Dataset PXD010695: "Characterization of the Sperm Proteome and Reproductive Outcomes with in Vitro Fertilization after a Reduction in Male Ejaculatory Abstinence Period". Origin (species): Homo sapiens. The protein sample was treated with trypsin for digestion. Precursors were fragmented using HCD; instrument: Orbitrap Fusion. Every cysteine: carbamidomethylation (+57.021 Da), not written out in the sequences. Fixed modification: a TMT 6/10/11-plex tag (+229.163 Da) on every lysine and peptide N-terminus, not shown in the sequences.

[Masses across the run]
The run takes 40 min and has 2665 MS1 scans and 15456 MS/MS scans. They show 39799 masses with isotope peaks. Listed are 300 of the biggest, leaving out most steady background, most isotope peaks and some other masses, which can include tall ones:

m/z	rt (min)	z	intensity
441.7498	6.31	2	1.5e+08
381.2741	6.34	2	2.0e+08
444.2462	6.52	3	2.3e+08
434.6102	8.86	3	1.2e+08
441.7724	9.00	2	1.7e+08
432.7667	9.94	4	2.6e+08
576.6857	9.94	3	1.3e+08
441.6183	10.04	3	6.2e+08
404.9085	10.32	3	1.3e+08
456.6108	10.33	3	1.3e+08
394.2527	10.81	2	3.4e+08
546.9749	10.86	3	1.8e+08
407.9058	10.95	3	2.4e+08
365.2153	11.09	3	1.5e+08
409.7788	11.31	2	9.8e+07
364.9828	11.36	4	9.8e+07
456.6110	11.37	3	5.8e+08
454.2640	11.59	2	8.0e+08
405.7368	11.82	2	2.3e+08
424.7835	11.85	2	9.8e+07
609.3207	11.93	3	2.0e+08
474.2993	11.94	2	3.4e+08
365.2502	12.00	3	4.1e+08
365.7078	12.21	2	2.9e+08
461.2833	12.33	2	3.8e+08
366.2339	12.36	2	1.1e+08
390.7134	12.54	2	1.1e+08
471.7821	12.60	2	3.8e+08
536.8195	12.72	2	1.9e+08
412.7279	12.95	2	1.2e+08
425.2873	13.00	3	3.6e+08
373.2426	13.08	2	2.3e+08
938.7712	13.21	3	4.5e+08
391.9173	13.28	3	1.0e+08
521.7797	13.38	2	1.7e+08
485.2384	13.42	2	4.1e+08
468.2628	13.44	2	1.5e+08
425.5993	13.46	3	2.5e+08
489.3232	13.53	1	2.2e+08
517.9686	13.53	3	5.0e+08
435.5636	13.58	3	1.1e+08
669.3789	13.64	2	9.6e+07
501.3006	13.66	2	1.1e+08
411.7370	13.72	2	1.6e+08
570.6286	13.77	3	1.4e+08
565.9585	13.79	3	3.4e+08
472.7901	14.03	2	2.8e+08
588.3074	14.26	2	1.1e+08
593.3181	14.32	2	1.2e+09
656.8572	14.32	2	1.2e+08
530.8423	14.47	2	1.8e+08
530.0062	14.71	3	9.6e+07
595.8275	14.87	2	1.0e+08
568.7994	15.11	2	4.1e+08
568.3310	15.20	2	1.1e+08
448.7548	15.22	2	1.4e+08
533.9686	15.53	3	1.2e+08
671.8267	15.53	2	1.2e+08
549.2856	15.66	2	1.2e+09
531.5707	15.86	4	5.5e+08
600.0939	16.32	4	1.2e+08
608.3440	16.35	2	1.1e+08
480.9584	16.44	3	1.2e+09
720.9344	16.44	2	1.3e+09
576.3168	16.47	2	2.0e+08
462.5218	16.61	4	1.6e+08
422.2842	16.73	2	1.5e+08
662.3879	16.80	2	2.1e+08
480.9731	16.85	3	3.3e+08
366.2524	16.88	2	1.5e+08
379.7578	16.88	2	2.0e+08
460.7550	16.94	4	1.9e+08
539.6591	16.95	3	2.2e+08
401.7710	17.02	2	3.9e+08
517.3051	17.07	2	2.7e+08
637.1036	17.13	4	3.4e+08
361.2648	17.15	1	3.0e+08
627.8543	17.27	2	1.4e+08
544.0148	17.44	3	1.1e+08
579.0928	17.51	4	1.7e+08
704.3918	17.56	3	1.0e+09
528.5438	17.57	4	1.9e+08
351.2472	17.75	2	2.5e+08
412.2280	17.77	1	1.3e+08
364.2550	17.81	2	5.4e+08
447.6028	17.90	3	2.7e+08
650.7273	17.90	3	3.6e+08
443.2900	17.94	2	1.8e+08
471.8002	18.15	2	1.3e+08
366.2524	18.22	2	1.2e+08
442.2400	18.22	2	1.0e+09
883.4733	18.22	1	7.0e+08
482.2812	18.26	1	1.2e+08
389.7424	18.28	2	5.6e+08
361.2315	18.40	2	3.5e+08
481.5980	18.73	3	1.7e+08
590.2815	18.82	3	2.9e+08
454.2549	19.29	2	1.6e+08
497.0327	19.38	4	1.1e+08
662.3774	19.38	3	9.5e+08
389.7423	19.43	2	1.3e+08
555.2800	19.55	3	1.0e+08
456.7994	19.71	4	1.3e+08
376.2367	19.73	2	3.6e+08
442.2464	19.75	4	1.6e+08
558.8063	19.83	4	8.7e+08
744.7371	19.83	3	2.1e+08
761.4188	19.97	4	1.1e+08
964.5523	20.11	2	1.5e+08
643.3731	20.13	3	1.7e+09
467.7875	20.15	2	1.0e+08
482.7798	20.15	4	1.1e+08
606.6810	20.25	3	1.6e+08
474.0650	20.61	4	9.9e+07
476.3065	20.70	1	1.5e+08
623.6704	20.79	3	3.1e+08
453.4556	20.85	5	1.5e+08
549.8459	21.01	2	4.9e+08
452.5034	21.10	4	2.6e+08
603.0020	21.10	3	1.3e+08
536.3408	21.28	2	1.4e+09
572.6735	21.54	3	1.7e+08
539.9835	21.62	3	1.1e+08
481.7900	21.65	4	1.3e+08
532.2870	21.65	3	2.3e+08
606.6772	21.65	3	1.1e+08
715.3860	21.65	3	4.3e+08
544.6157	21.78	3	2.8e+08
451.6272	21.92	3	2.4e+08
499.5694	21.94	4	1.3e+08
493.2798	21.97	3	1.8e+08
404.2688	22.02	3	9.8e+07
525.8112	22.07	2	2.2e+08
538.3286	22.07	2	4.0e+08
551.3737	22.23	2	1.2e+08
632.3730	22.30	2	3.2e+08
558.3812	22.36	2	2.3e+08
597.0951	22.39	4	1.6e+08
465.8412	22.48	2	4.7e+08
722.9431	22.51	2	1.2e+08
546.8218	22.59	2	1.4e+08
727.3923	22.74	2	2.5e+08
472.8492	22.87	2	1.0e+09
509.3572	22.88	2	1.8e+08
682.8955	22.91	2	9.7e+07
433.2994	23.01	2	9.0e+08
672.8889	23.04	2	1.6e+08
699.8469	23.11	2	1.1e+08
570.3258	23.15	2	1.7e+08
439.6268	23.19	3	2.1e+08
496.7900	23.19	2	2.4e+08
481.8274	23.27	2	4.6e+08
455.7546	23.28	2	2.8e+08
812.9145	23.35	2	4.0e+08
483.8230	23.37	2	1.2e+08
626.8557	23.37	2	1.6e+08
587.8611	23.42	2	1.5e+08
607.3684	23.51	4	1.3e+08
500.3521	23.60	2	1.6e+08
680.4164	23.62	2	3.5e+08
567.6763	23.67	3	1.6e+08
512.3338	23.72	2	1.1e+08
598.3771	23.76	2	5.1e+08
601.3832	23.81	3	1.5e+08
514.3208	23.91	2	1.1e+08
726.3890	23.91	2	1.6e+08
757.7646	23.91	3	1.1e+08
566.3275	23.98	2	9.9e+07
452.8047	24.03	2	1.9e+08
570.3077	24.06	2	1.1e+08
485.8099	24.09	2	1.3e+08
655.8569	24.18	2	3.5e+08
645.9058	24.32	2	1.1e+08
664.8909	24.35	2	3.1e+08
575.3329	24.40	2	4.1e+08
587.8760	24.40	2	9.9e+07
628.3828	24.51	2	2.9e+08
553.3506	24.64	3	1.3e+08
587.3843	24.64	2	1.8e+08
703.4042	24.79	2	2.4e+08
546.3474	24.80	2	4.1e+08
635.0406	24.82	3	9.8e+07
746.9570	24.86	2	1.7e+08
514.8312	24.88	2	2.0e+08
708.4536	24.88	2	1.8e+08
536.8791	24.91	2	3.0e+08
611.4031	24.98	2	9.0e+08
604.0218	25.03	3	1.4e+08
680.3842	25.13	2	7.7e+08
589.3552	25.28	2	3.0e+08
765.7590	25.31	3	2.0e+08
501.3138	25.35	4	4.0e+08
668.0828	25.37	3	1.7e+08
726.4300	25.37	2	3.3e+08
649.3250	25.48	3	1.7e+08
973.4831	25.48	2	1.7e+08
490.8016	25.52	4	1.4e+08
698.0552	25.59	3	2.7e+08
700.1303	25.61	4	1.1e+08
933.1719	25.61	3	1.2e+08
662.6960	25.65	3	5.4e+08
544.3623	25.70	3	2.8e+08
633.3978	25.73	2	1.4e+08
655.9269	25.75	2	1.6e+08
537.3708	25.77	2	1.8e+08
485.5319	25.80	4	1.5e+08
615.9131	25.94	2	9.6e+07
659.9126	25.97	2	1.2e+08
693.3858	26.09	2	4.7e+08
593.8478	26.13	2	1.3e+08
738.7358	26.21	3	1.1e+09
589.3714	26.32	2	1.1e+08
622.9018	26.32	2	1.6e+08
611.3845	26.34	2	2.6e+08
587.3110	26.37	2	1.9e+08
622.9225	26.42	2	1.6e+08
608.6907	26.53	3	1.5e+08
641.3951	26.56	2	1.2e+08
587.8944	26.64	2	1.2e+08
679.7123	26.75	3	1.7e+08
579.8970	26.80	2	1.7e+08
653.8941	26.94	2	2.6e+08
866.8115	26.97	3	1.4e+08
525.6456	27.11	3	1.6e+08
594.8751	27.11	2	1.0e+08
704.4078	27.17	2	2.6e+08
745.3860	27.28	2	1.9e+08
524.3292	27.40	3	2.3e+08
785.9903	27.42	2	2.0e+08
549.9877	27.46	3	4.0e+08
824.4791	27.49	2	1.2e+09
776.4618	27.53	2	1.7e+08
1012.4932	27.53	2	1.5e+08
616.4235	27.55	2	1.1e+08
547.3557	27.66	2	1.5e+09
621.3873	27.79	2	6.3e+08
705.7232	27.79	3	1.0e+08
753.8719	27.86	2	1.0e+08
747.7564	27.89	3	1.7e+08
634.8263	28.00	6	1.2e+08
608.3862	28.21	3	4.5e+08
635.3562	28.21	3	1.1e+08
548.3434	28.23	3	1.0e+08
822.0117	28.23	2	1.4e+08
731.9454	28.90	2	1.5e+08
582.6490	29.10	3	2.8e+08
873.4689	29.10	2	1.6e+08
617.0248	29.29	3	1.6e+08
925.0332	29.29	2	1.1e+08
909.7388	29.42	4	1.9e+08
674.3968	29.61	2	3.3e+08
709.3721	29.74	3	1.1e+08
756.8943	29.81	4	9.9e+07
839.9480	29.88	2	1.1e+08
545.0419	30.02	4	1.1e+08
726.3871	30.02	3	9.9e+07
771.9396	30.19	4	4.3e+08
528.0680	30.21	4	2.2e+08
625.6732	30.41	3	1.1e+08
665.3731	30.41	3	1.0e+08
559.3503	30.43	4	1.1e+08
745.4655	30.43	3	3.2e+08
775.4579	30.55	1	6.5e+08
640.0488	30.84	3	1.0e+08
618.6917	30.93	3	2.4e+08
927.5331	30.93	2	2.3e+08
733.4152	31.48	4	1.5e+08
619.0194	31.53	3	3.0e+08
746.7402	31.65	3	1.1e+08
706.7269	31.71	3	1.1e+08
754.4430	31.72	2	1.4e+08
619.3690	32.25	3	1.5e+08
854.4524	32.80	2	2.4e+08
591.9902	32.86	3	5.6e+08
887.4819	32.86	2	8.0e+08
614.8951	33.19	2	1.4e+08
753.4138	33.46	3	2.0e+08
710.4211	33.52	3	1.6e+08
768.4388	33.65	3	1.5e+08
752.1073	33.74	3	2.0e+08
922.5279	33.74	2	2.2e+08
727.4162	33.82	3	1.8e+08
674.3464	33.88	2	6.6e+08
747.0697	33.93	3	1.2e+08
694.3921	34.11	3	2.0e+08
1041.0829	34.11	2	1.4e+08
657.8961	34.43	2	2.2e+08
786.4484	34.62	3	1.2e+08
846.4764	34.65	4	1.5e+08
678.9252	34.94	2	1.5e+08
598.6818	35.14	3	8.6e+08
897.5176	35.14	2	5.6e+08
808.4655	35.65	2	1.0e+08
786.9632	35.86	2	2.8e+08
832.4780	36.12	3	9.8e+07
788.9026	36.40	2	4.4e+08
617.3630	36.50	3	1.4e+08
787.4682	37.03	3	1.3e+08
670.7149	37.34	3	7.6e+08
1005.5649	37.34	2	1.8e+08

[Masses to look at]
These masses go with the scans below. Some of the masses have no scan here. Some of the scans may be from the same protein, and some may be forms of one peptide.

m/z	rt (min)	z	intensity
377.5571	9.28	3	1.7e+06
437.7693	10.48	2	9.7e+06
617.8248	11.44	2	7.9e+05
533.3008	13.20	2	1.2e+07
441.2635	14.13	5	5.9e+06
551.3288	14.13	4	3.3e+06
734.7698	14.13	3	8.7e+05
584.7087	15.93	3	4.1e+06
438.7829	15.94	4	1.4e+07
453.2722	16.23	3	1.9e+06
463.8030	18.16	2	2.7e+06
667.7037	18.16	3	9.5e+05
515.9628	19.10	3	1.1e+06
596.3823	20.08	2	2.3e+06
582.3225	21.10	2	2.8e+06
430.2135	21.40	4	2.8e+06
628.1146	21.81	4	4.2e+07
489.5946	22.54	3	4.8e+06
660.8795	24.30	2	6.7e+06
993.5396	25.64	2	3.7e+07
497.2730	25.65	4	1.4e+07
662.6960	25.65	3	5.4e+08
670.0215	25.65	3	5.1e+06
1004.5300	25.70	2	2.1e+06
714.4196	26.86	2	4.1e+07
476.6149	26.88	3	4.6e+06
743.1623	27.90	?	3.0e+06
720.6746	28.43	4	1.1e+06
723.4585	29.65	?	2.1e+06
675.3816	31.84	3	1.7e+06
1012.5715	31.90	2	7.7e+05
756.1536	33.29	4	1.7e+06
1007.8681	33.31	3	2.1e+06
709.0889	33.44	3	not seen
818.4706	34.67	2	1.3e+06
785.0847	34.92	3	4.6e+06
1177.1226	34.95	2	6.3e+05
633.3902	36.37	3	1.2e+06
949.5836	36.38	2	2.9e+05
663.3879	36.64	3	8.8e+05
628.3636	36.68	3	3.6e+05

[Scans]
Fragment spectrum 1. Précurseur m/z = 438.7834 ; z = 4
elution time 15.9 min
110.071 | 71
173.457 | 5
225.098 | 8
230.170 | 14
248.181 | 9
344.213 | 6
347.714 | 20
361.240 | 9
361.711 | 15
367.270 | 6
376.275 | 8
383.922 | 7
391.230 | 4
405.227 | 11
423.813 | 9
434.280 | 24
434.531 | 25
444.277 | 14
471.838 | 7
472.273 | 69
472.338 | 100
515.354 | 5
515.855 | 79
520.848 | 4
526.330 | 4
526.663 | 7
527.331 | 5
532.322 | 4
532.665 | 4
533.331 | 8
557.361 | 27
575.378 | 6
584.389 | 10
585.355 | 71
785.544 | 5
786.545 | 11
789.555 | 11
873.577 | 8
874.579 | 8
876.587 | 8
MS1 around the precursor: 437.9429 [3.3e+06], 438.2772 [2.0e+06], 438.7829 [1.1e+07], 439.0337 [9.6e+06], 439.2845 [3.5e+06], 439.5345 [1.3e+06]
ID: GGQLHSPLKK
Assignment confidence: 99%
Labelled peaks:
110.071  H immonium
225.098  internal HS
230.170  cleaved tag
344.213  b2
361.711  b5^2
367.270  y2^2
376.275  y1
405.227  b6^2
423.813  y3^2
434.280  p-H2O^4
434.531  p-NH3^4
444.277  a3
472.273  b3
472.338  y4^2
515.855  y5^2
557.361  a4
575.378  y6-H2O^2
584.389  y6^2
585.355  b4

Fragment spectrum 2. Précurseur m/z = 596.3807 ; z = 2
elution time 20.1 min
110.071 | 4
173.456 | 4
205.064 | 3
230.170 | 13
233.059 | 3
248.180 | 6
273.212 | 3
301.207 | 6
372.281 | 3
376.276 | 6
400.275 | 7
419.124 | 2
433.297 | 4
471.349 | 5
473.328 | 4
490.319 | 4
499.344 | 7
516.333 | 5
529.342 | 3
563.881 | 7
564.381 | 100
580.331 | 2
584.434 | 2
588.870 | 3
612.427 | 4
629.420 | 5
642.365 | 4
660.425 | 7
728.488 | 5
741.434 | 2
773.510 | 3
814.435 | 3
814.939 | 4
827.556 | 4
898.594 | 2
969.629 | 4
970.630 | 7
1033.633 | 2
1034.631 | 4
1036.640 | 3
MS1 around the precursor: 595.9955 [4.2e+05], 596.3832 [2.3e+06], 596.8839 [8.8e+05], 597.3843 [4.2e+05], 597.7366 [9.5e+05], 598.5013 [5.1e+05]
ID: AVVLM[+15.9949]GK
Assignment confidence: 99%
Labelled peaks:
230.170  cleaved tag
273.212  a1
301.207  b1
372.281  a2
376.276  y1
400.275  b2
433.297  y2
471.349  a3
499.344  b3
516.333  y3-CH4SO
564.381  p-CH4SO^2
580.331  y3
584.434  a4
612.427  b4
629.420  y4-CH4SO
728.488  y5-CH4SO
827.556  y6-CH4SO

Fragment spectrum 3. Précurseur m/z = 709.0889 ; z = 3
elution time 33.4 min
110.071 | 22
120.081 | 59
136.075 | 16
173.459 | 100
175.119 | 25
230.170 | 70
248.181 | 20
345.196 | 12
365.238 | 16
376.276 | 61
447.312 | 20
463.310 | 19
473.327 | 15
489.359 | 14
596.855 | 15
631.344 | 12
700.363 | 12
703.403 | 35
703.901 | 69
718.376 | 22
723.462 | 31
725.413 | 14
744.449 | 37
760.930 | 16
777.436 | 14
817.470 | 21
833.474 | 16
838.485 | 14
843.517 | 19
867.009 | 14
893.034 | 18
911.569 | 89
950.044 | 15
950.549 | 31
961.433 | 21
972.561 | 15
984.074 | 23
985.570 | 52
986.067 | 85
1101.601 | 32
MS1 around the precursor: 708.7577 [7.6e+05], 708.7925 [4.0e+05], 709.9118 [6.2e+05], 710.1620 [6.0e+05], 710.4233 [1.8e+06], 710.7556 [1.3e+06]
ID: TLVGSGVEELPSNILLVR
Assignment confidence: 90%
Labelled peaks:
175.119  y1
230.170  cleaved tag
744.449  b6
843.517  b7
911.569  y8
972.561  b8
1101.601  b9

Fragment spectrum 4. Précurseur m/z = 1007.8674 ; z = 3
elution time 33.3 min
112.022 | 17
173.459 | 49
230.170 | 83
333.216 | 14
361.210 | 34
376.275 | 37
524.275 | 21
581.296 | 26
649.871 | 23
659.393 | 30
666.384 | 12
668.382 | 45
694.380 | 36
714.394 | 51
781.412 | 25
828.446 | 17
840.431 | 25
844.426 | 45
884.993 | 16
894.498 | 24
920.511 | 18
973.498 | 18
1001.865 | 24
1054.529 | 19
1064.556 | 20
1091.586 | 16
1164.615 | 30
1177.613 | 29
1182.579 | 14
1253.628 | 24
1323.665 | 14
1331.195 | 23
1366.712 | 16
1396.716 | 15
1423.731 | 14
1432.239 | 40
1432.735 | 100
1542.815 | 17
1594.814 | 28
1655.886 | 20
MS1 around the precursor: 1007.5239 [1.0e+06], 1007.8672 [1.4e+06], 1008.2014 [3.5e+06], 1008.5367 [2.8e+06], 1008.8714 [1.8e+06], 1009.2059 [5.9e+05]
ID: MYGISLCQAILDETKGDYEK
Assignment confidence: 99%
Labelled peaks:
230.170  cleaved tag
333.216  a1
361.210  b1
376.275  y1
524.275  b2
581.296  b3
649.871  y7^2
666.384  a4
668.382  y3
694.380  b4
714.394  y8^2
781.412  b5
828.446  y10^2
840.431  y5
884.993  y11^2
894.498  b6
920.511  y12^2
1001.865  p-H2O^3
1054.529  b7
1064.556  y14^2
1091.586  b15^2
1164.615  y16^2
1177.613  b17^2
1182.579  b8
1253.628  b9
1323.665  b19^2
1331.195  y19^2
1366.712  b10
1542.815  y9
1594.814  b12
1655.886  y10

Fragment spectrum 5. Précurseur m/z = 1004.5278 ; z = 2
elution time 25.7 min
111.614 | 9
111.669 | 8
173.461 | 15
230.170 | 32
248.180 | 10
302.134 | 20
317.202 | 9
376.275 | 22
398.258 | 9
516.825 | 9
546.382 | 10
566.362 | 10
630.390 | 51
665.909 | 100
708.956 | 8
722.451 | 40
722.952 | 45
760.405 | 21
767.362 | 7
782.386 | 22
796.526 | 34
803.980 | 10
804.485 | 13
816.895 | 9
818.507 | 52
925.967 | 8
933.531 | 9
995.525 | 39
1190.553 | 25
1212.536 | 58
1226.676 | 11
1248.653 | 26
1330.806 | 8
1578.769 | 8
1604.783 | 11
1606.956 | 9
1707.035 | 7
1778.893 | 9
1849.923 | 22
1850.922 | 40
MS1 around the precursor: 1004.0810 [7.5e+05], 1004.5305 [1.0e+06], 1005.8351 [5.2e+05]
ID: SLTNDWEDHLAVK plus a sodium ion in place of a proton (+21.982 Da), site not determined
Assignment confidence: 90%
Labelled peaks:
230.170  cleaved tag
317.202  b1
376.275  y1
546.382  y3
760.405  b5
767.362  b11^2
796.526  y5
816.895  b12^2
933.531  y6
995.525  p-H2O^2
1212.536  b8
1248.653  y8
1578.769  y11

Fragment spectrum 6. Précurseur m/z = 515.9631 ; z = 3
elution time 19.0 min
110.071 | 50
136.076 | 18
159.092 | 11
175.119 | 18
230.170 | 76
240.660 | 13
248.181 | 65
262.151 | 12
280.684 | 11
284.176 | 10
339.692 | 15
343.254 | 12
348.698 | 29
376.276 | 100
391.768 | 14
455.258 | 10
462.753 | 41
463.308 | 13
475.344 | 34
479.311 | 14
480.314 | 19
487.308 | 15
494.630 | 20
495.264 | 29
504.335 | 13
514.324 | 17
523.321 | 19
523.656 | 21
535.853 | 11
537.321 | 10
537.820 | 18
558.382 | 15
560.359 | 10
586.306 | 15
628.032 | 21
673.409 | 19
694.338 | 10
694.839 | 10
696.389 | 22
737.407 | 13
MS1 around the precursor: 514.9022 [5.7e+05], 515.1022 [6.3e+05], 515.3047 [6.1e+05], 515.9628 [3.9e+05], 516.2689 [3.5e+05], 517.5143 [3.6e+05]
ID: LHSELDM[+15.9949]VK
Assignment confidence: 99%
Labelled peaks:
110.071  H immonium
230.170  cleaved tag
240.660  b2^2
284.176  b3^2
339.692  b4-H2O^2
343.254  b1
348.698  b4^2
376.276  y1
462.753  b6^2
475.344  y2
480.314  b2
494.630  p-CH4SO^3
558.382  y3-CH4SO
673.409  y4-CH4SO
696.389  b4
737.407  y4

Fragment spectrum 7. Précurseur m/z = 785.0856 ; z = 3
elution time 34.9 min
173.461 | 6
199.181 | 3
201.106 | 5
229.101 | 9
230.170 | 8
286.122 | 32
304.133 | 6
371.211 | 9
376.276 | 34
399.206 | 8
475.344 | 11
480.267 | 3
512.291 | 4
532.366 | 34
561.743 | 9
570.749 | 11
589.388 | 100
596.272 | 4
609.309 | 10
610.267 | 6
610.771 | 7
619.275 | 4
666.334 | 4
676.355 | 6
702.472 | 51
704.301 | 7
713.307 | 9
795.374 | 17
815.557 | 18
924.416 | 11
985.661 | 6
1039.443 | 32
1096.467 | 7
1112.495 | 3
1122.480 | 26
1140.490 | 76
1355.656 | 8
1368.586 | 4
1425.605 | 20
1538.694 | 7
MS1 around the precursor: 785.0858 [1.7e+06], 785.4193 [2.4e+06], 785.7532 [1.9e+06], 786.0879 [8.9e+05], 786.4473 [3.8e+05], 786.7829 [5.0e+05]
ID: SYEGEEDTPMGLLLGGVK
Assignment confidence: 99%
Labelled peaks:
201.106  internal PM-CO
229.101  internal PM
230.170  cleaved tag
286.122  internal PMG
376.276  y1
399.206  internal PMGL
475.344  y2
480.267  b2
512.291  internal PMGLL
532.366  y3
589.388  y4
609.309  b3
666.334  b4
702.472  y5
795.374  b5
815.557  y6
924.416  b6
985.661  y8
1039.443  b7
1112.495  a8
1122.480  b8-H2O
1140.490  b8
1368.586  b10
1425.605  b11
1538.694  b12

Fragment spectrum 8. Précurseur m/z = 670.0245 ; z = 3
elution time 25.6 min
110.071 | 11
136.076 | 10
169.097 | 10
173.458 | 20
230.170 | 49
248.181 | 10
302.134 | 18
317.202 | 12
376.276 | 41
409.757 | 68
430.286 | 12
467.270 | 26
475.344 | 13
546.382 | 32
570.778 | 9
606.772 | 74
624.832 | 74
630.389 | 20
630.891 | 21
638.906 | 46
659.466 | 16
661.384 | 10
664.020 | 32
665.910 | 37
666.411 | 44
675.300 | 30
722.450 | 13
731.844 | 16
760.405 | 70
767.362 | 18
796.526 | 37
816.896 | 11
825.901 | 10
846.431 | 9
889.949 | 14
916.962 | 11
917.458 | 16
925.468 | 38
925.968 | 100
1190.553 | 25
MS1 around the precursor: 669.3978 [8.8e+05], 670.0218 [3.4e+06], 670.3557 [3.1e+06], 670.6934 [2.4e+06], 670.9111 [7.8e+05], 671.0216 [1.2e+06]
ID: no confident match

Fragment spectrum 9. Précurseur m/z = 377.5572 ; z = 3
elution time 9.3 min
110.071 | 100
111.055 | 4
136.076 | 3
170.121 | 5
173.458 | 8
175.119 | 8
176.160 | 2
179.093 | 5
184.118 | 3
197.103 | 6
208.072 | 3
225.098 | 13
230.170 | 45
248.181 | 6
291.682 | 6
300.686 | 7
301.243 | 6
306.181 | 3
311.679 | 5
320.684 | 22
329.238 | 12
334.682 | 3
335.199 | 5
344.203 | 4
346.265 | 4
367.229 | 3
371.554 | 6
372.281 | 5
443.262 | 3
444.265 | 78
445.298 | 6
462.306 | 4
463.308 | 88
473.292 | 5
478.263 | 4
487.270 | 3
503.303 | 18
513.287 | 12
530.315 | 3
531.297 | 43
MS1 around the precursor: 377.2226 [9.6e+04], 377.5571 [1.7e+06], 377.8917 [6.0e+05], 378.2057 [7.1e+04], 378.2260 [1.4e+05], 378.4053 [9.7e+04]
ID: no peptide assigned

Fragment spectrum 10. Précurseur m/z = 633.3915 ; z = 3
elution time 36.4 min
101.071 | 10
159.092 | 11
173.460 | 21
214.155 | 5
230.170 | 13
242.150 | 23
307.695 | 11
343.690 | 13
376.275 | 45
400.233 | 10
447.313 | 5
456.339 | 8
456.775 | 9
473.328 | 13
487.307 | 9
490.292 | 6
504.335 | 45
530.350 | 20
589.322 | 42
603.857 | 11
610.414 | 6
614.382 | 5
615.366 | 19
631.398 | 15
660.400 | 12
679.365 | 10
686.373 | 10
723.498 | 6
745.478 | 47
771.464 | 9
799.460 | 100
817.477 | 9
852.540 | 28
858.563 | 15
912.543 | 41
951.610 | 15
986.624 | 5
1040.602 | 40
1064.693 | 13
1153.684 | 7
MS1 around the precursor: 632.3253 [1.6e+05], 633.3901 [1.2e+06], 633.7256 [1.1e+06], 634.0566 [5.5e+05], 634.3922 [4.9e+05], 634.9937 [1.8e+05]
ID: VMEPILQILQQK
Assignment confidence: 99%
Labelled peaks:
101.071  Q immonium
214.155  internal LQ-CO
230.170  cleaved tag
242.150  internal LQ
376.275  y1
487.307  y2-NH3
504.335  y2
589.322  b3
614.382  y3-H2O
615.366  y3-NH3
686.373  b4
745.478  y4
771.464  a5
799.460  b5
858.563  y5
912.543  b6
986.624  y6
1040.602  b7
1153.684  b8

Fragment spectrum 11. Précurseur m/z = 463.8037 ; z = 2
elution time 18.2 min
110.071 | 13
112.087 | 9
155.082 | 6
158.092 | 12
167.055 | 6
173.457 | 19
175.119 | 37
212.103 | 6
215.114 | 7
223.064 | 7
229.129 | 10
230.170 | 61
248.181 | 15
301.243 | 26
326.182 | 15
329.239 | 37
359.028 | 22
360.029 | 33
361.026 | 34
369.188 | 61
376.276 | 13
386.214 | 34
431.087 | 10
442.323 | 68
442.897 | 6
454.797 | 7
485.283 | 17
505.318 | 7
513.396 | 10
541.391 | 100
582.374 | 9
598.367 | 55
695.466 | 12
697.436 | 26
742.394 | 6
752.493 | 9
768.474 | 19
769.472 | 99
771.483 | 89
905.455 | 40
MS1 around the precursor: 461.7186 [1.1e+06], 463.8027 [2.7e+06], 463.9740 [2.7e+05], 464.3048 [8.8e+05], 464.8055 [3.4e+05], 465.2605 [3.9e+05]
ID: VLVPGGR
Assignment confidence: 98%
Labelled peaks:
112.087  R-NH3 immonium
155.082  internal PG
158.092  y1-NH3
175.119  y1
212.103  internal PGG
215.114  y2-NH3
230.170  cleaved tag
301.243  a1
329.239  b1
369.188  y4-NH3
386.214  y4
442.323  b2
454.797  p-H2O^2
485.283  y5
513.396  a3
541.391  b3
598.367  y6
695.466  b5
752.493  b6

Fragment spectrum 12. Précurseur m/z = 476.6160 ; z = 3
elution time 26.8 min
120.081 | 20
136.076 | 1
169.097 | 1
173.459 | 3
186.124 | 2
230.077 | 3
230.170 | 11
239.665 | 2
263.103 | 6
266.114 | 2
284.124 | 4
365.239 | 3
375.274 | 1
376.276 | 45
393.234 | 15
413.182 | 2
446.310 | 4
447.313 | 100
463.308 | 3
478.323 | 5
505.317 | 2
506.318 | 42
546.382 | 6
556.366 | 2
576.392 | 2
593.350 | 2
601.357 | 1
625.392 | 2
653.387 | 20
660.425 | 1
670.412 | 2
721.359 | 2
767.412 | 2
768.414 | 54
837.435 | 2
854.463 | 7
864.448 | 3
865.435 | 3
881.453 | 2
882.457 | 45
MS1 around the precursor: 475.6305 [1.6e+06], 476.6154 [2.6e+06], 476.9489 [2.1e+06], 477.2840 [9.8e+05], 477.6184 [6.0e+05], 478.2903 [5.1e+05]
ID: YIFDNVAK
Assignment confidence: 99%
Labelled peaks:
120.081  F immonium
136.076  Y immonium
230.077  internal DN
230.170  cleaved tag
263.103  internal FD
365.239  a1
376.276  y1
393.234  b1
447.313  y2
478.323  a2
506.318  b2
546.382  y3
625.392  a3
653.387  b3
660.425  y4
768.414  b4
854.463  a5
864.448  b5-H2O
865.435  b5-NH3
882.457  b5

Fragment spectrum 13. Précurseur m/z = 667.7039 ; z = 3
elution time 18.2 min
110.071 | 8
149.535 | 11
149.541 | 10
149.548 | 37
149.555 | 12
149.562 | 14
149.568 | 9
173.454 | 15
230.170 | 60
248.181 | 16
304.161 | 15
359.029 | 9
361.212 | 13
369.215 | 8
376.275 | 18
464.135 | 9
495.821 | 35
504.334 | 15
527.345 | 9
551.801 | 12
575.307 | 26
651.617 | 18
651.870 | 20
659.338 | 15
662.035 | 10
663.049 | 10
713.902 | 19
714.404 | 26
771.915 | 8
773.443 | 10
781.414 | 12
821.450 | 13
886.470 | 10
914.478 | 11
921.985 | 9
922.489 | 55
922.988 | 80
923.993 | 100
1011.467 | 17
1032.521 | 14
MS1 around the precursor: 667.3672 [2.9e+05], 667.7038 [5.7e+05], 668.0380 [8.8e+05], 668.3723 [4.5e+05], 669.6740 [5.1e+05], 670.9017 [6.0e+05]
ID: MVDSAYDKEQK
Assignment confidence: 99%
Labelled peaks:
230.170  cleaved tag
361.212  b1
376.275  y1
495.821  y4^2
504.334  y2
575.307  b3
713.902  y8^2
714.404  y8^2 isotope
1011.467  b7

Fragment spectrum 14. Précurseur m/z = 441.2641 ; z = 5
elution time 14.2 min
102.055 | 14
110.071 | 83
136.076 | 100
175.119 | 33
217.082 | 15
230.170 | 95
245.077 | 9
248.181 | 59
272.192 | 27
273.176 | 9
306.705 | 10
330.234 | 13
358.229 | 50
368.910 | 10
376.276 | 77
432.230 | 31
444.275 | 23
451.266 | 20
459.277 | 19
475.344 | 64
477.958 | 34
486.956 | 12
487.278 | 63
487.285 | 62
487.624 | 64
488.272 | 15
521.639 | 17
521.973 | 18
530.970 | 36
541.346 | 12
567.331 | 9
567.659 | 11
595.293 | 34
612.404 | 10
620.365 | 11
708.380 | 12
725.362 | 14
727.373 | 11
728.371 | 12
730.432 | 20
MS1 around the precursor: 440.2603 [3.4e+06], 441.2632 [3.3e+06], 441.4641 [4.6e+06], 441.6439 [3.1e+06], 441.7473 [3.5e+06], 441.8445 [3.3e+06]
ID: KCKPEEMHVK
Assignment confidence: 98%
Labelled peaks:
102.055  E immonium
110.071  H immonium
230.170  cleaved tag
306.705  y3^2
368.910  b3^3
376.276  y1
444.275  b5^3
475.344  y2
487.285  b6^3
487.624  b6^3 isotope
530.970  b7^3
612.404  y3
730.432  b6^2

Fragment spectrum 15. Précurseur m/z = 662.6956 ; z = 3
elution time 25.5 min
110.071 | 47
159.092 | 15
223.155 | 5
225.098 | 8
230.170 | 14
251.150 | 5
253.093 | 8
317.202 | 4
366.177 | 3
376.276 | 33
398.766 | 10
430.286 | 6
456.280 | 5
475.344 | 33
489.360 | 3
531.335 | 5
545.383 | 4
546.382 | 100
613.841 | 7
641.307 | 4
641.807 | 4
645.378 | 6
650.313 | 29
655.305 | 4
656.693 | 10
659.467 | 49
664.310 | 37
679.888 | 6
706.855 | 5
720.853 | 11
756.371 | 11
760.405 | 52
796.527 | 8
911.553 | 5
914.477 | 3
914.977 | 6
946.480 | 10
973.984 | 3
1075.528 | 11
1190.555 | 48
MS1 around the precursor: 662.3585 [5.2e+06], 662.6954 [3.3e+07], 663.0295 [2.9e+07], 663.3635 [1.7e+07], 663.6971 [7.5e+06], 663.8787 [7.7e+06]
Against scan 5, this peptide measures about 21.98 Da lighter. Recurring here: scan 5's b1, b5, y1, y3 and y5. Shifted by that mass, divided by the ion's charge: scan 5's b8 to 1190.555, b11^2 to 756.371, y6 to 911.553.
ID: SLTNDWEDHLAVK
Assignment confidence: 99%
Labelled peaks:
110.071  H immonium
159.092  W immonium
223.155  internal HL-CO
225.098  internal DH-CO
230.170  cleaved tag
251.150  internal HL
253.093  internal DH
317.202  b1
366.177  internal DHL
376.276  y1
398.766  y5^2
430.286  b2
456.280  y6^2
475.344  y2
531.335  b3
546.382  y3
613.841  y8^2
645.378  b4
655.305  b9-H2O^2
656.693  p-H2O^3
659.467  y4
664.310  b9^2
720.853  b10^2
756.371  b11^2
760.405  b5
796.527  y5
911.553  y6
946.480  b6
1075.528  b7
1190.555  b8

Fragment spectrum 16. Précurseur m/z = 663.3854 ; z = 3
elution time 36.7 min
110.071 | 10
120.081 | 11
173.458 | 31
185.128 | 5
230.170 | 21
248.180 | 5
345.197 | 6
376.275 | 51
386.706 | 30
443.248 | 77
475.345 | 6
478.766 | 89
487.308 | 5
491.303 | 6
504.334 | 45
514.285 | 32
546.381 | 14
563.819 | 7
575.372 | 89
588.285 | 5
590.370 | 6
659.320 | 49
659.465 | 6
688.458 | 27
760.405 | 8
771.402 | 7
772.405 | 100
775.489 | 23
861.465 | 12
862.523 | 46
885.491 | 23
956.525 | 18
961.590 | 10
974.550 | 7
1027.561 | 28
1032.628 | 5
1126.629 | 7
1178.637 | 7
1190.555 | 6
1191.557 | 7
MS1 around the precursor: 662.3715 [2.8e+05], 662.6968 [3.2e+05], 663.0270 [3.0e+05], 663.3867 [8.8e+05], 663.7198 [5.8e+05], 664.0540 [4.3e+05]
ID: N[+0.9840]DGAAILAAVSSIAQK
Assignment confidence: 99%
Labelled peaks:
185.128  internal AI
230.170  cleaved tag
345.197  b1
376.275  y1
487.308  y2-NH3
504.334  y2
575.372  y3
588.285  b4
659.320  b5
688.458  y4
772.405  b6
775.489  y5
862.523  y6
885.491  b7
956.525  b8
961.590  y7
1027.561  b9
1032.628  y8
1126.629  b10

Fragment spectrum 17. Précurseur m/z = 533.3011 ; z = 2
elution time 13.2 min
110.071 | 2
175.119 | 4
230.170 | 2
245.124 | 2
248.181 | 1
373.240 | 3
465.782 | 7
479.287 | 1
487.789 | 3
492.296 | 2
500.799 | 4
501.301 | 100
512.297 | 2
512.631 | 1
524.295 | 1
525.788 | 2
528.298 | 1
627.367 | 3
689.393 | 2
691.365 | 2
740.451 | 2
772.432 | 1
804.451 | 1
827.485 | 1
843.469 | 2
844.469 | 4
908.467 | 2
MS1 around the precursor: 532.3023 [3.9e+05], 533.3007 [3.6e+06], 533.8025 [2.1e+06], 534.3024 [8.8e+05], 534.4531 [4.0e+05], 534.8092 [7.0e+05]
ID: M[+15.9949]NTVLSR
Assignment confidence: 90%
Labelled peaks:
175.119  y1
230.170  cleaved tag
245.124  y2-NH3
501.301  p-CH4SO^2
524.295  p-H2O^2
528.298  b3-CH4SO
627.367  b4-CH4SO
689.393  y6
691.365  b4
740.451  b5-CH4SO
804.451  b5
827.485  b6-CH4SO

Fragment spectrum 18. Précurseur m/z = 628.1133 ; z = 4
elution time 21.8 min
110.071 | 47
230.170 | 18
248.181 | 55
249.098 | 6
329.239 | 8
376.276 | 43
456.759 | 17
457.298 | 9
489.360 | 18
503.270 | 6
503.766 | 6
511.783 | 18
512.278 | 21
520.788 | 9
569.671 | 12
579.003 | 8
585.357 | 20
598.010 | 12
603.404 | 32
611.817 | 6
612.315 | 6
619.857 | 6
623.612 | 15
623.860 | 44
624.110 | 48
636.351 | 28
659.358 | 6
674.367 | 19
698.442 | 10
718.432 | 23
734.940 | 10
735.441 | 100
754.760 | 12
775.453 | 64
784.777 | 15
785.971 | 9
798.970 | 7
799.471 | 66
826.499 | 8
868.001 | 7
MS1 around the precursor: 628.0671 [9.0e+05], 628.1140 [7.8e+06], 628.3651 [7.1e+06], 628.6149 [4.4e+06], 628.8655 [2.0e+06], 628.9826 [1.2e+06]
ID: no reliable match

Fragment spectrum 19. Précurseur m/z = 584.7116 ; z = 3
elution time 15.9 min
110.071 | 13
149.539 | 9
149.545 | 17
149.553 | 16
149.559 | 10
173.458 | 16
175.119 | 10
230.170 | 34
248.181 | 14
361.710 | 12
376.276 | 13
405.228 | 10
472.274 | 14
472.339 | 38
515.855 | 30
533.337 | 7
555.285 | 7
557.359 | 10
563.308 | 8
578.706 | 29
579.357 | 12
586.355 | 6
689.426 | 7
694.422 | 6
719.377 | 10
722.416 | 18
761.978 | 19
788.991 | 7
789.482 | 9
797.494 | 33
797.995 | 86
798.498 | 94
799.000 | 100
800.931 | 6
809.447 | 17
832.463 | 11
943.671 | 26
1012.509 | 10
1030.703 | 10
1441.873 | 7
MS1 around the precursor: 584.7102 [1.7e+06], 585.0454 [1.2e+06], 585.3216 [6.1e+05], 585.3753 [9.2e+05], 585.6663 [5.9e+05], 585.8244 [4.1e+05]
Same neutral mass as scan 1, in a different charge state and at about the same time. Recurring here: scan 1's b3, b5^2, b6^2, y1, y4^2 and y5^2.
ID: GGQLHSPLKK
Assignment confidence: 90%
Labelled peaks:
110.071  H immonium
230.170  cleaved tag
361.710  b5^2
376.276  y1
405.228  b6^2
472.274  b3
472.339  y4^2
515.855  y5^2
578.706  p-H2O^3
694.422  a5
722.416  b5
809.447  b6
943.671  y4
1030.703  y5

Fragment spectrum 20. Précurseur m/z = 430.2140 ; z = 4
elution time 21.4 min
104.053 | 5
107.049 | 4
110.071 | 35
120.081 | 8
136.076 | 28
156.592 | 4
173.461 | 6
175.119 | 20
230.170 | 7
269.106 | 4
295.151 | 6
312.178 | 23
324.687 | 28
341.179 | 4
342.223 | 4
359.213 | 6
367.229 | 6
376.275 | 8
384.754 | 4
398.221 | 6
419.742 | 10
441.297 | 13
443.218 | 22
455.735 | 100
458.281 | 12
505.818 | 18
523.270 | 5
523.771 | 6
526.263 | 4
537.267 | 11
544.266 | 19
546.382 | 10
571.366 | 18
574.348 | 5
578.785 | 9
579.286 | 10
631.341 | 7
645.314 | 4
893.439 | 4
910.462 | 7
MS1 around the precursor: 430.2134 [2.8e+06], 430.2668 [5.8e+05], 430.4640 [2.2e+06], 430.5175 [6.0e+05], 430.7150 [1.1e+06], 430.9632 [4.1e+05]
ID: RFDFDYTTMHR
Assignment confidence: 99%
Labelled peaks:
104.053  M immonium
110.071  H immonium
120.081  F immonium
136.076  Y immonium
156.592  y2^2
175.119  y1
230.170  cleaved tag
269.106  internal MH
295.151  y2-NH3
312.178  y2
324.687  b3^2
398.221  b4^2
443.218  y3
455.735  b5^2
537.267  b6^2
544.266  y4
578.785  b7-H2O^2
579.286  b7-H2O^2 isotope
631.341  b3-NH3
645.314  y5
893.439  b5-NH3
910.462  b5

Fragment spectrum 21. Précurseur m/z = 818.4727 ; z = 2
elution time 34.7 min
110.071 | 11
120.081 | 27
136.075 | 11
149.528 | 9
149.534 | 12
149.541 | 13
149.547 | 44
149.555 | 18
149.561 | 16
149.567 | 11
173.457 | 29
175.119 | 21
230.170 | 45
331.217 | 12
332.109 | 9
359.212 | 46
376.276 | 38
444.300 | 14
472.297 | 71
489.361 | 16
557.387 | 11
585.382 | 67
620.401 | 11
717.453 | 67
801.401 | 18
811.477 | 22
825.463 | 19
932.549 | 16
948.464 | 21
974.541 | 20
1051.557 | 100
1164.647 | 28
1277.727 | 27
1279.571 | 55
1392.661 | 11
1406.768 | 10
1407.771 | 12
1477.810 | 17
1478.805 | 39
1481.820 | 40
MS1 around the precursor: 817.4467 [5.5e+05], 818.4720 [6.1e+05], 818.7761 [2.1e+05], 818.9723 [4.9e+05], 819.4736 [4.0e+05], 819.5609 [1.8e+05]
ID: ELIPEYLNFIR
Assignment confidence: 99%
Labelled peaks:
120.081  F immonium
136.075  Y immonium
175.119  y1
230.170  cleaved tag
331.217  a1
359.212  b1
444.300  a2
472.297  b2
557.387  a3
585.382  b3
811.477  b5
825.463  y6
974.541  b6
1051.557  y8
1164.647  y9
1277.727  y10

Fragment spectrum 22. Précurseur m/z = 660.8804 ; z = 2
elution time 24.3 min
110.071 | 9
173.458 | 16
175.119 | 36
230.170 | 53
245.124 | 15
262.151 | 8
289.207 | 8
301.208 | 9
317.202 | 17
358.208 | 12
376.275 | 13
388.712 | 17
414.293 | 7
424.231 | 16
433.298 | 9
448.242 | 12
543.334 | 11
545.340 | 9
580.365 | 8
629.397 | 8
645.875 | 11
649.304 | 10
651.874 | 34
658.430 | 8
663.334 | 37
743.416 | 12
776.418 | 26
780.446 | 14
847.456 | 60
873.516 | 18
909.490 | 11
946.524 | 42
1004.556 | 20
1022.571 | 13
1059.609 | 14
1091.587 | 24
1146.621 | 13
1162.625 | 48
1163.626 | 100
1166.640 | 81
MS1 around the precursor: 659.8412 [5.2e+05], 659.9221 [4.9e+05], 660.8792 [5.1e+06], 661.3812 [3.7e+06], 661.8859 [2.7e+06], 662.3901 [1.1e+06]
ID: SMSQLAVLSR
Assignment confidence: 99%
Labelled peaks:
175.119  y1
230.170  cleaved tag
245.124  y2-NH3
262.151  y2
289.207  a1
317.202  b1
358.208  y3-NH3
448.242  b2
545.340  y5
651.874  p-H2O^2
658.430  y6
663.334  b4
776.418  b5
847.456  b6
873.516  y8
946.524  b7
1004.556  y9
1059.609  b8

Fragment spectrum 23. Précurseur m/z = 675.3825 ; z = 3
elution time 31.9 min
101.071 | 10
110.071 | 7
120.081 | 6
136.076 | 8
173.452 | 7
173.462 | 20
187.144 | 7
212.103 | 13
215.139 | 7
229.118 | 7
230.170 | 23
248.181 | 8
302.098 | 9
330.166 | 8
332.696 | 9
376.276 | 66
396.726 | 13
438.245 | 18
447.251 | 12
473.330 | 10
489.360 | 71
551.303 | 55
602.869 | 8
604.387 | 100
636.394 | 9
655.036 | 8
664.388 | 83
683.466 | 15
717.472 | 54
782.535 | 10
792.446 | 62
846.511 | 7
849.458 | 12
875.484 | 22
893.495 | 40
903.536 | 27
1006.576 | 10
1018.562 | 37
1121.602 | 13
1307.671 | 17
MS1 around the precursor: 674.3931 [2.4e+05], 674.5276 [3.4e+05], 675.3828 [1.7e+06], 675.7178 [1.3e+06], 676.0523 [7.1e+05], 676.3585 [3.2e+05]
ID: YSAIQTLDGEIDLK
Assignment confidence: 99%
Labelled peaks:
101.071  Q immonium
136.076  Y immonium
187.144  internal TL-CO
215.139  internal TL
229.118  internal LD
230.170  cleaved tag
302.098  internal DGE
330.166  internal TLD
376.276  y1
489.360  y2
551.303  b3
604.387  y3
636.394  a4
664.388  b4
717.472  y4
792.446  b5
846.511  y5
875.484  b6-H2O
893.495  b6
903.536  y6
1006.576  b7
1018.562  y7
1121.602  b8
1307.671  b10

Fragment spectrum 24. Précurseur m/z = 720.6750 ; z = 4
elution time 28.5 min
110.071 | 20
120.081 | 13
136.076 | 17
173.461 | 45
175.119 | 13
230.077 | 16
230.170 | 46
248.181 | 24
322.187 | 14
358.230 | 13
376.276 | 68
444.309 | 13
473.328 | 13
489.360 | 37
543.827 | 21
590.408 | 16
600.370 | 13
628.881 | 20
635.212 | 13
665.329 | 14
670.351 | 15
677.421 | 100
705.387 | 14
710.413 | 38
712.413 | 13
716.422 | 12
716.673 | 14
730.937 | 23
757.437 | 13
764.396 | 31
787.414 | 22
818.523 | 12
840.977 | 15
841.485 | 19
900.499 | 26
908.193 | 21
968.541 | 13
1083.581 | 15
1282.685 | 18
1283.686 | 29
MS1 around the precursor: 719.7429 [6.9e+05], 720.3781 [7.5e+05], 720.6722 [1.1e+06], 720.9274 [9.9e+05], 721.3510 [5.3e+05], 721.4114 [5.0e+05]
ID: KHSQFIGYPITLFVEKER
Assignment confidence: 90%
Labelled peaks:
110.071  H immonium
120.081  F immonium
136.076  Y immonium
175.119  y1
230.170  cleaved tag
543.827  b5^2
600.370  b6^2
628.881  b7^2
710.413  b8^2
716.422  p-NH3^4
716.673  p-NH3^4 isotope
730.937  y10^2
840.977  y12^2
841.485  y12^2 isotope

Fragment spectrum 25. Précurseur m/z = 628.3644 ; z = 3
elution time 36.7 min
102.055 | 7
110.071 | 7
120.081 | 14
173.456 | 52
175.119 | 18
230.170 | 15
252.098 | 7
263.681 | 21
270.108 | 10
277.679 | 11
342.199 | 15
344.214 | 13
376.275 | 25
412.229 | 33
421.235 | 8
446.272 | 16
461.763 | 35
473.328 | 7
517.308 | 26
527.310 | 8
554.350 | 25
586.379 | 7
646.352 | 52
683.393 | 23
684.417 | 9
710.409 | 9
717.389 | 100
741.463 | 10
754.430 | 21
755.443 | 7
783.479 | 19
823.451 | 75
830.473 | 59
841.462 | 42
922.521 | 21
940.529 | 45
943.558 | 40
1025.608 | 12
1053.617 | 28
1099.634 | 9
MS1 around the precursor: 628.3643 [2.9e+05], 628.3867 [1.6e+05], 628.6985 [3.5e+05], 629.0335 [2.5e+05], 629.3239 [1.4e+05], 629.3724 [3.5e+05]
ID: NPIEASVLLAEASLAR
Assignment confidence: 99%
Labelled peaks:
102.055  E immonium
175.119  y1
230.170  cleaved tag
344.214  b1
446.272  y4
517.308  y5
554.350  b3
646.352  y6
683.393  b4
717.389  y7
754.430  b5
823.451  b6-H2O
830.473  y8
841.462  b6
922.521  b7-H2O
940.529  b7
943.558  y9
1025.608  y10-NH3
1053.617  b8

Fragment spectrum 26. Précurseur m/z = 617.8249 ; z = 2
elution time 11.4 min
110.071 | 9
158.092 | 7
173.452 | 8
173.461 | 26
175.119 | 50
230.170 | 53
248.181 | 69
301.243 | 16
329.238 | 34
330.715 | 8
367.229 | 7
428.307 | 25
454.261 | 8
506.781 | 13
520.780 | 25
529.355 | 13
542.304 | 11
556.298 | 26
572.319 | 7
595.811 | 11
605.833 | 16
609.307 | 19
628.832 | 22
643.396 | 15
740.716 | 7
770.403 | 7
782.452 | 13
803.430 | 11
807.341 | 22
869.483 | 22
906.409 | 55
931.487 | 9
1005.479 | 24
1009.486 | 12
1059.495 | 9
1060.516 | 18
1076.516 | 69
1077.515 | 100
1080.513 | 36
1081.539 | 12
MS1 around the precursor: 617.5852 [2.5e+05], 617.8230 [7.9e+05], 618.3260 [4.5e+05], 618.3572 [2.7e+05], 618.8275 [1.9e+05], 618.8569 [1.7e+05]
ID: VVTNCQER
Assignment confidence: 99%
Labelled peaks:
158.092  y1-NH3
175.119  y1
230.170  cleaved tag
301.243  a1
329.238  b1
428.307  b2
529.355  b3
609.307  p-NH3^2
643.396  b4
803.430  b5
807.341  y6
906.409  y7
931.487  b6

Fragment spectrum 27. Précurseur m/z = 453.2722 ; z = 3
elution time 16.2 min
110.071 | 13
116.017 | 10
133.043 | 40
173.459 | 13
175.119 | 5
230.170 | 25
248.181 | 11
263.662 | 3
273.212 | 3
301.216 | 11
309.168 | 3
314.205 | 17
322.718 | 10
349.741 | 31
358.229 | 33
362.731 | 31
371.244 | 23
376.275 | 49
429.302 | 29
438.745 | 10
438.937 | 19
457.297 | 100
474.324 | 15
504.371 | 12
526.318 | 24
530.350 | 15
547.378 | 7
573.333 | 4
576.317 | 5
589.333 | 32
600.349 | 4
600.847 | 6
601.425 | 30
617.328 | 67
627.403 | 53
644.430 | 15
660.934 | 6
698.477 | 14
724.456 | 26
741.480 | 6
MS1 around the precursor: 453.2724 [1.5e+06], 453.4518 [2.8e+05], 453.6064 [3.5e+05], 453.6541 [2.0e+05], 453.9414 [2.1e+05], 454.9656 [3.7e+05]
ID: no reliable match

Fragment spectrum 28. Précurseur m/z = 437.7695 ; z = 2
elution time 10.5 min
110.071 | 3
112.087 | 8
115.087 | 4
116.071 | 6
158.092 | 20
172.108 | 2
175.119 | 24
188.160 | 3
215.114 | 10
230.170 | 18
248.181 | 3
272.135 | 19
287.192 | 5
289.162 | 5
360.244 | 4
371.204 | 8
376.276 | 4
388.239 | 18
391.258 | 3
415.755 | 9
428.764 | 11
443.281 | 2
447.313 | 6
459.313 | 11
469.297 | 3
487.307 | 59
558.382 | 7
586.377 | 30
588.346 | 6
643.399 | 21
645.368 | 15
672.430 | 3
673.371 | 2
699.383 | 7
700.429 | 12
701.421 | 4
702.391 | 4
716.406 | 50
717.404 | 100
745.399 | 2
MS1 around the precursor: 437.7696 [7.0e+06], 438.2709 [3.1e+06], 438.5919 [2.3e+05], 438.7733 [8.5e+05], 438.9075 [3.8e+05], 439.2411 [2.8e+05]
ID: GTVVGGR
Assignment confidence: 98%
Labelled peaks:
112.087  R-NH3 immonium
158.092  y1-NH3
175.119  y1
215.114  y2-NH3
230.170  cleaved tag
272.135  y3-NH3
287.192  b1
289.162  y3
360.244  a2
371.204  y4-NH3
388.239  b2
428.764  p-H2O^2
459.313  a3
469.297  b3-H2O
487.307  b3
558.382  a4
586.377  b4
588.346  y6
643.399  b5

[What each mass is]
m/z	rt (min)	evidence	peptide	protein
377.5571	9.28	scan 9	not assigned	-
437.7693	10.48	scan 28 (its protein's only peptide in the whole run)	GTVVGGR	UFL1 (or a close relative) (rests on one peptide)
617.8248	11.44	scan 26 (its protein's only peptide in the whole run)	VVTNCQER	URI1 (rests on one peptide)
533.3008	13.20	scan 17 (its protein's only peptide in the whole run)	M[+15.9949]NTVLSR	SPCS3 (rests on one peptide)
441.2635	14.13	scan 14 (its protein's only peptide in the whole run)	KCKPEEMHVK	DEFB126 (rests on one peptide)
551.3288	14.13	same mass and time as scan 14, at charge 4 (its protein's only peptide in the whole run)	KCKPEEMHVK	DEFB126 (rests on one peptide)
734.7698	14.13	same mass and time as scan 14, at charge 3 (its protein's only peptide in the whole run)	KCKPEEMHVK	DEFB126 (rests on one peptide)
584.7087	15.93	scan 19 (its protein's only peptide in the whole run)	GGQLHSPLKK	FAM209A (rests on one peptide)
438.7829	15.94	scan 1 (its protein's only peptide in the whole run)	GGQLHSPLKK	FAM209A (rests on one peptide)
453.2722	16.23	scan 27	not assigned	-
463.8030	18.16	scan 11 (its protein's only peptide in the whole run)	VLVPGGR	EEF1AKMT4 (rests on one peptide)
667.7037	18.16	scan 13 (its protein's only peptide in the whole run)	MVDSAYDKEQK	CFAP58 (rests on one peptide)
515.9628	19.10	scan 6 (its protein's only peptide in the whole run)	LHSELDM[+15.9949]VK	TOM1L1 (rests on one peptide)
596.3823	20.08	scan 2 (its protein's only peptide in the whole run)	AVVLM[+15.9949]GK	RPLP0 (rests on one peptide)
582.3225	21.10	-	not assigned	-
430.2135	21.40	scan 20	RFDFDYTTMHR	USP47
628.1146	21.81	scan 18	not assigned	-
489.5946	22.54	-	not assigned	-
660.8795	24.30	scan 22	SMSQLAVLSR	USP47
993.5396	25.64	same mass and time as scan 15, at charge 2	SLTNDWEDHLAVK	HSP90AA1 (or a close relative)
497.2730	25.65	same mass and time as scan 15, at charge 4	SLTNDWEDHLAVK	HSP90AA1 (or a close relative)
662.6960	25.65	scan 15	SLTNDWEDHLAVK	HSP90AA1 (or a close relative)
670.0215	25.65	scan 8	not assigned	-
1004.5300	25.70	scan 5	SLTNDWEDHLAVK plus a sodium ion in place of a proton (+21.982 Da), site not determined	HSP90AA1 (or a close relative)
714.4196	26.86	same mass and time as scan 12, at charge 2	YIFDNVAK	RCN1
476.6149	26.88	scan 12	YIFDNVAK	RCN1
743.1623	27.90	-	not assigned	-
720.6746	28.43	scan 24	KHSQFIGYPITLFVEKER	HSP90AA1
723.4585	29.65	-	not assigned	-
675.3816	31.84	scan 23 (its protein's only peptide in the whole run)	YSAIQTLDGEIDLK	IFT43 (rests on one peptide)
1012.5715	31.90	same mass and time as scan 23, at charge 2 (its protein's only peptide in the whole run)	YSAIQTLDGEIDLK	IFT43 (rests on one peptide)
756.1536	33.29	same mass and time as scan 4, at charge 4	MYGISLCQAILDETKGDYEK	ANXA1
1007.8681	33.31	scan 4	MYGISLCQAILDETKGDYEK	ANXA1
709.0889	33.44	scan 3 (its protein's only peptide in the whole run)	TLVGSGVEELPSNILLVR	SH3RF1 (rests on one peptide)
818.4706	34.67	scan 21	ELIPEYLNFIR	HSP90AA1 (or a close relative)
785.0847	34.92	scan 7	SYEGEEDTPMGLLLGGVK	USP47
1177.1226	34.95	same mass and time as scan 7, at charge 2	SYEGEEDTPMGLLLGGVK	USP47
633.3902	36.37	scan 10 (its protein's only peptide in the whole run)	VMEPILQILQQK	PI4KA (rests on one peptide)
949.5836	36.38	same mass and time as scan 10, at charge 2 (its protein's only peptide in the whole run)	VMEPILQILQQK	PI4KA (rests on one peptide)
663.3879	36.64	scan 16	N[+0.9840]DGAAILAAVSSIAQK	NDUFS1
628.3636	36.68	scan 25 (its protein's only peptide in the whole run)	NPIEASVLLAEASLAR	PAN2 (rests on one peptide)

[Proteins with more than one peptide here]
- Scans 5, 15, 21 and 24: 3 peptides of Heat shock protein HSP 90-alpha (HSP90AA1, P07900). These scans cover residues 209-226, 315-327 and 376-386 of its 732 residues. 2 of the peptides could also come from a close relative.
- Scans 7, 20 and 22: 3 peptides of Ubiquitin carboxyl-terminal hydrolase 47 (USP47, Q96K76). These scans cover residues 392-402, 671-688 and 1221-1230 of its 1375 residues.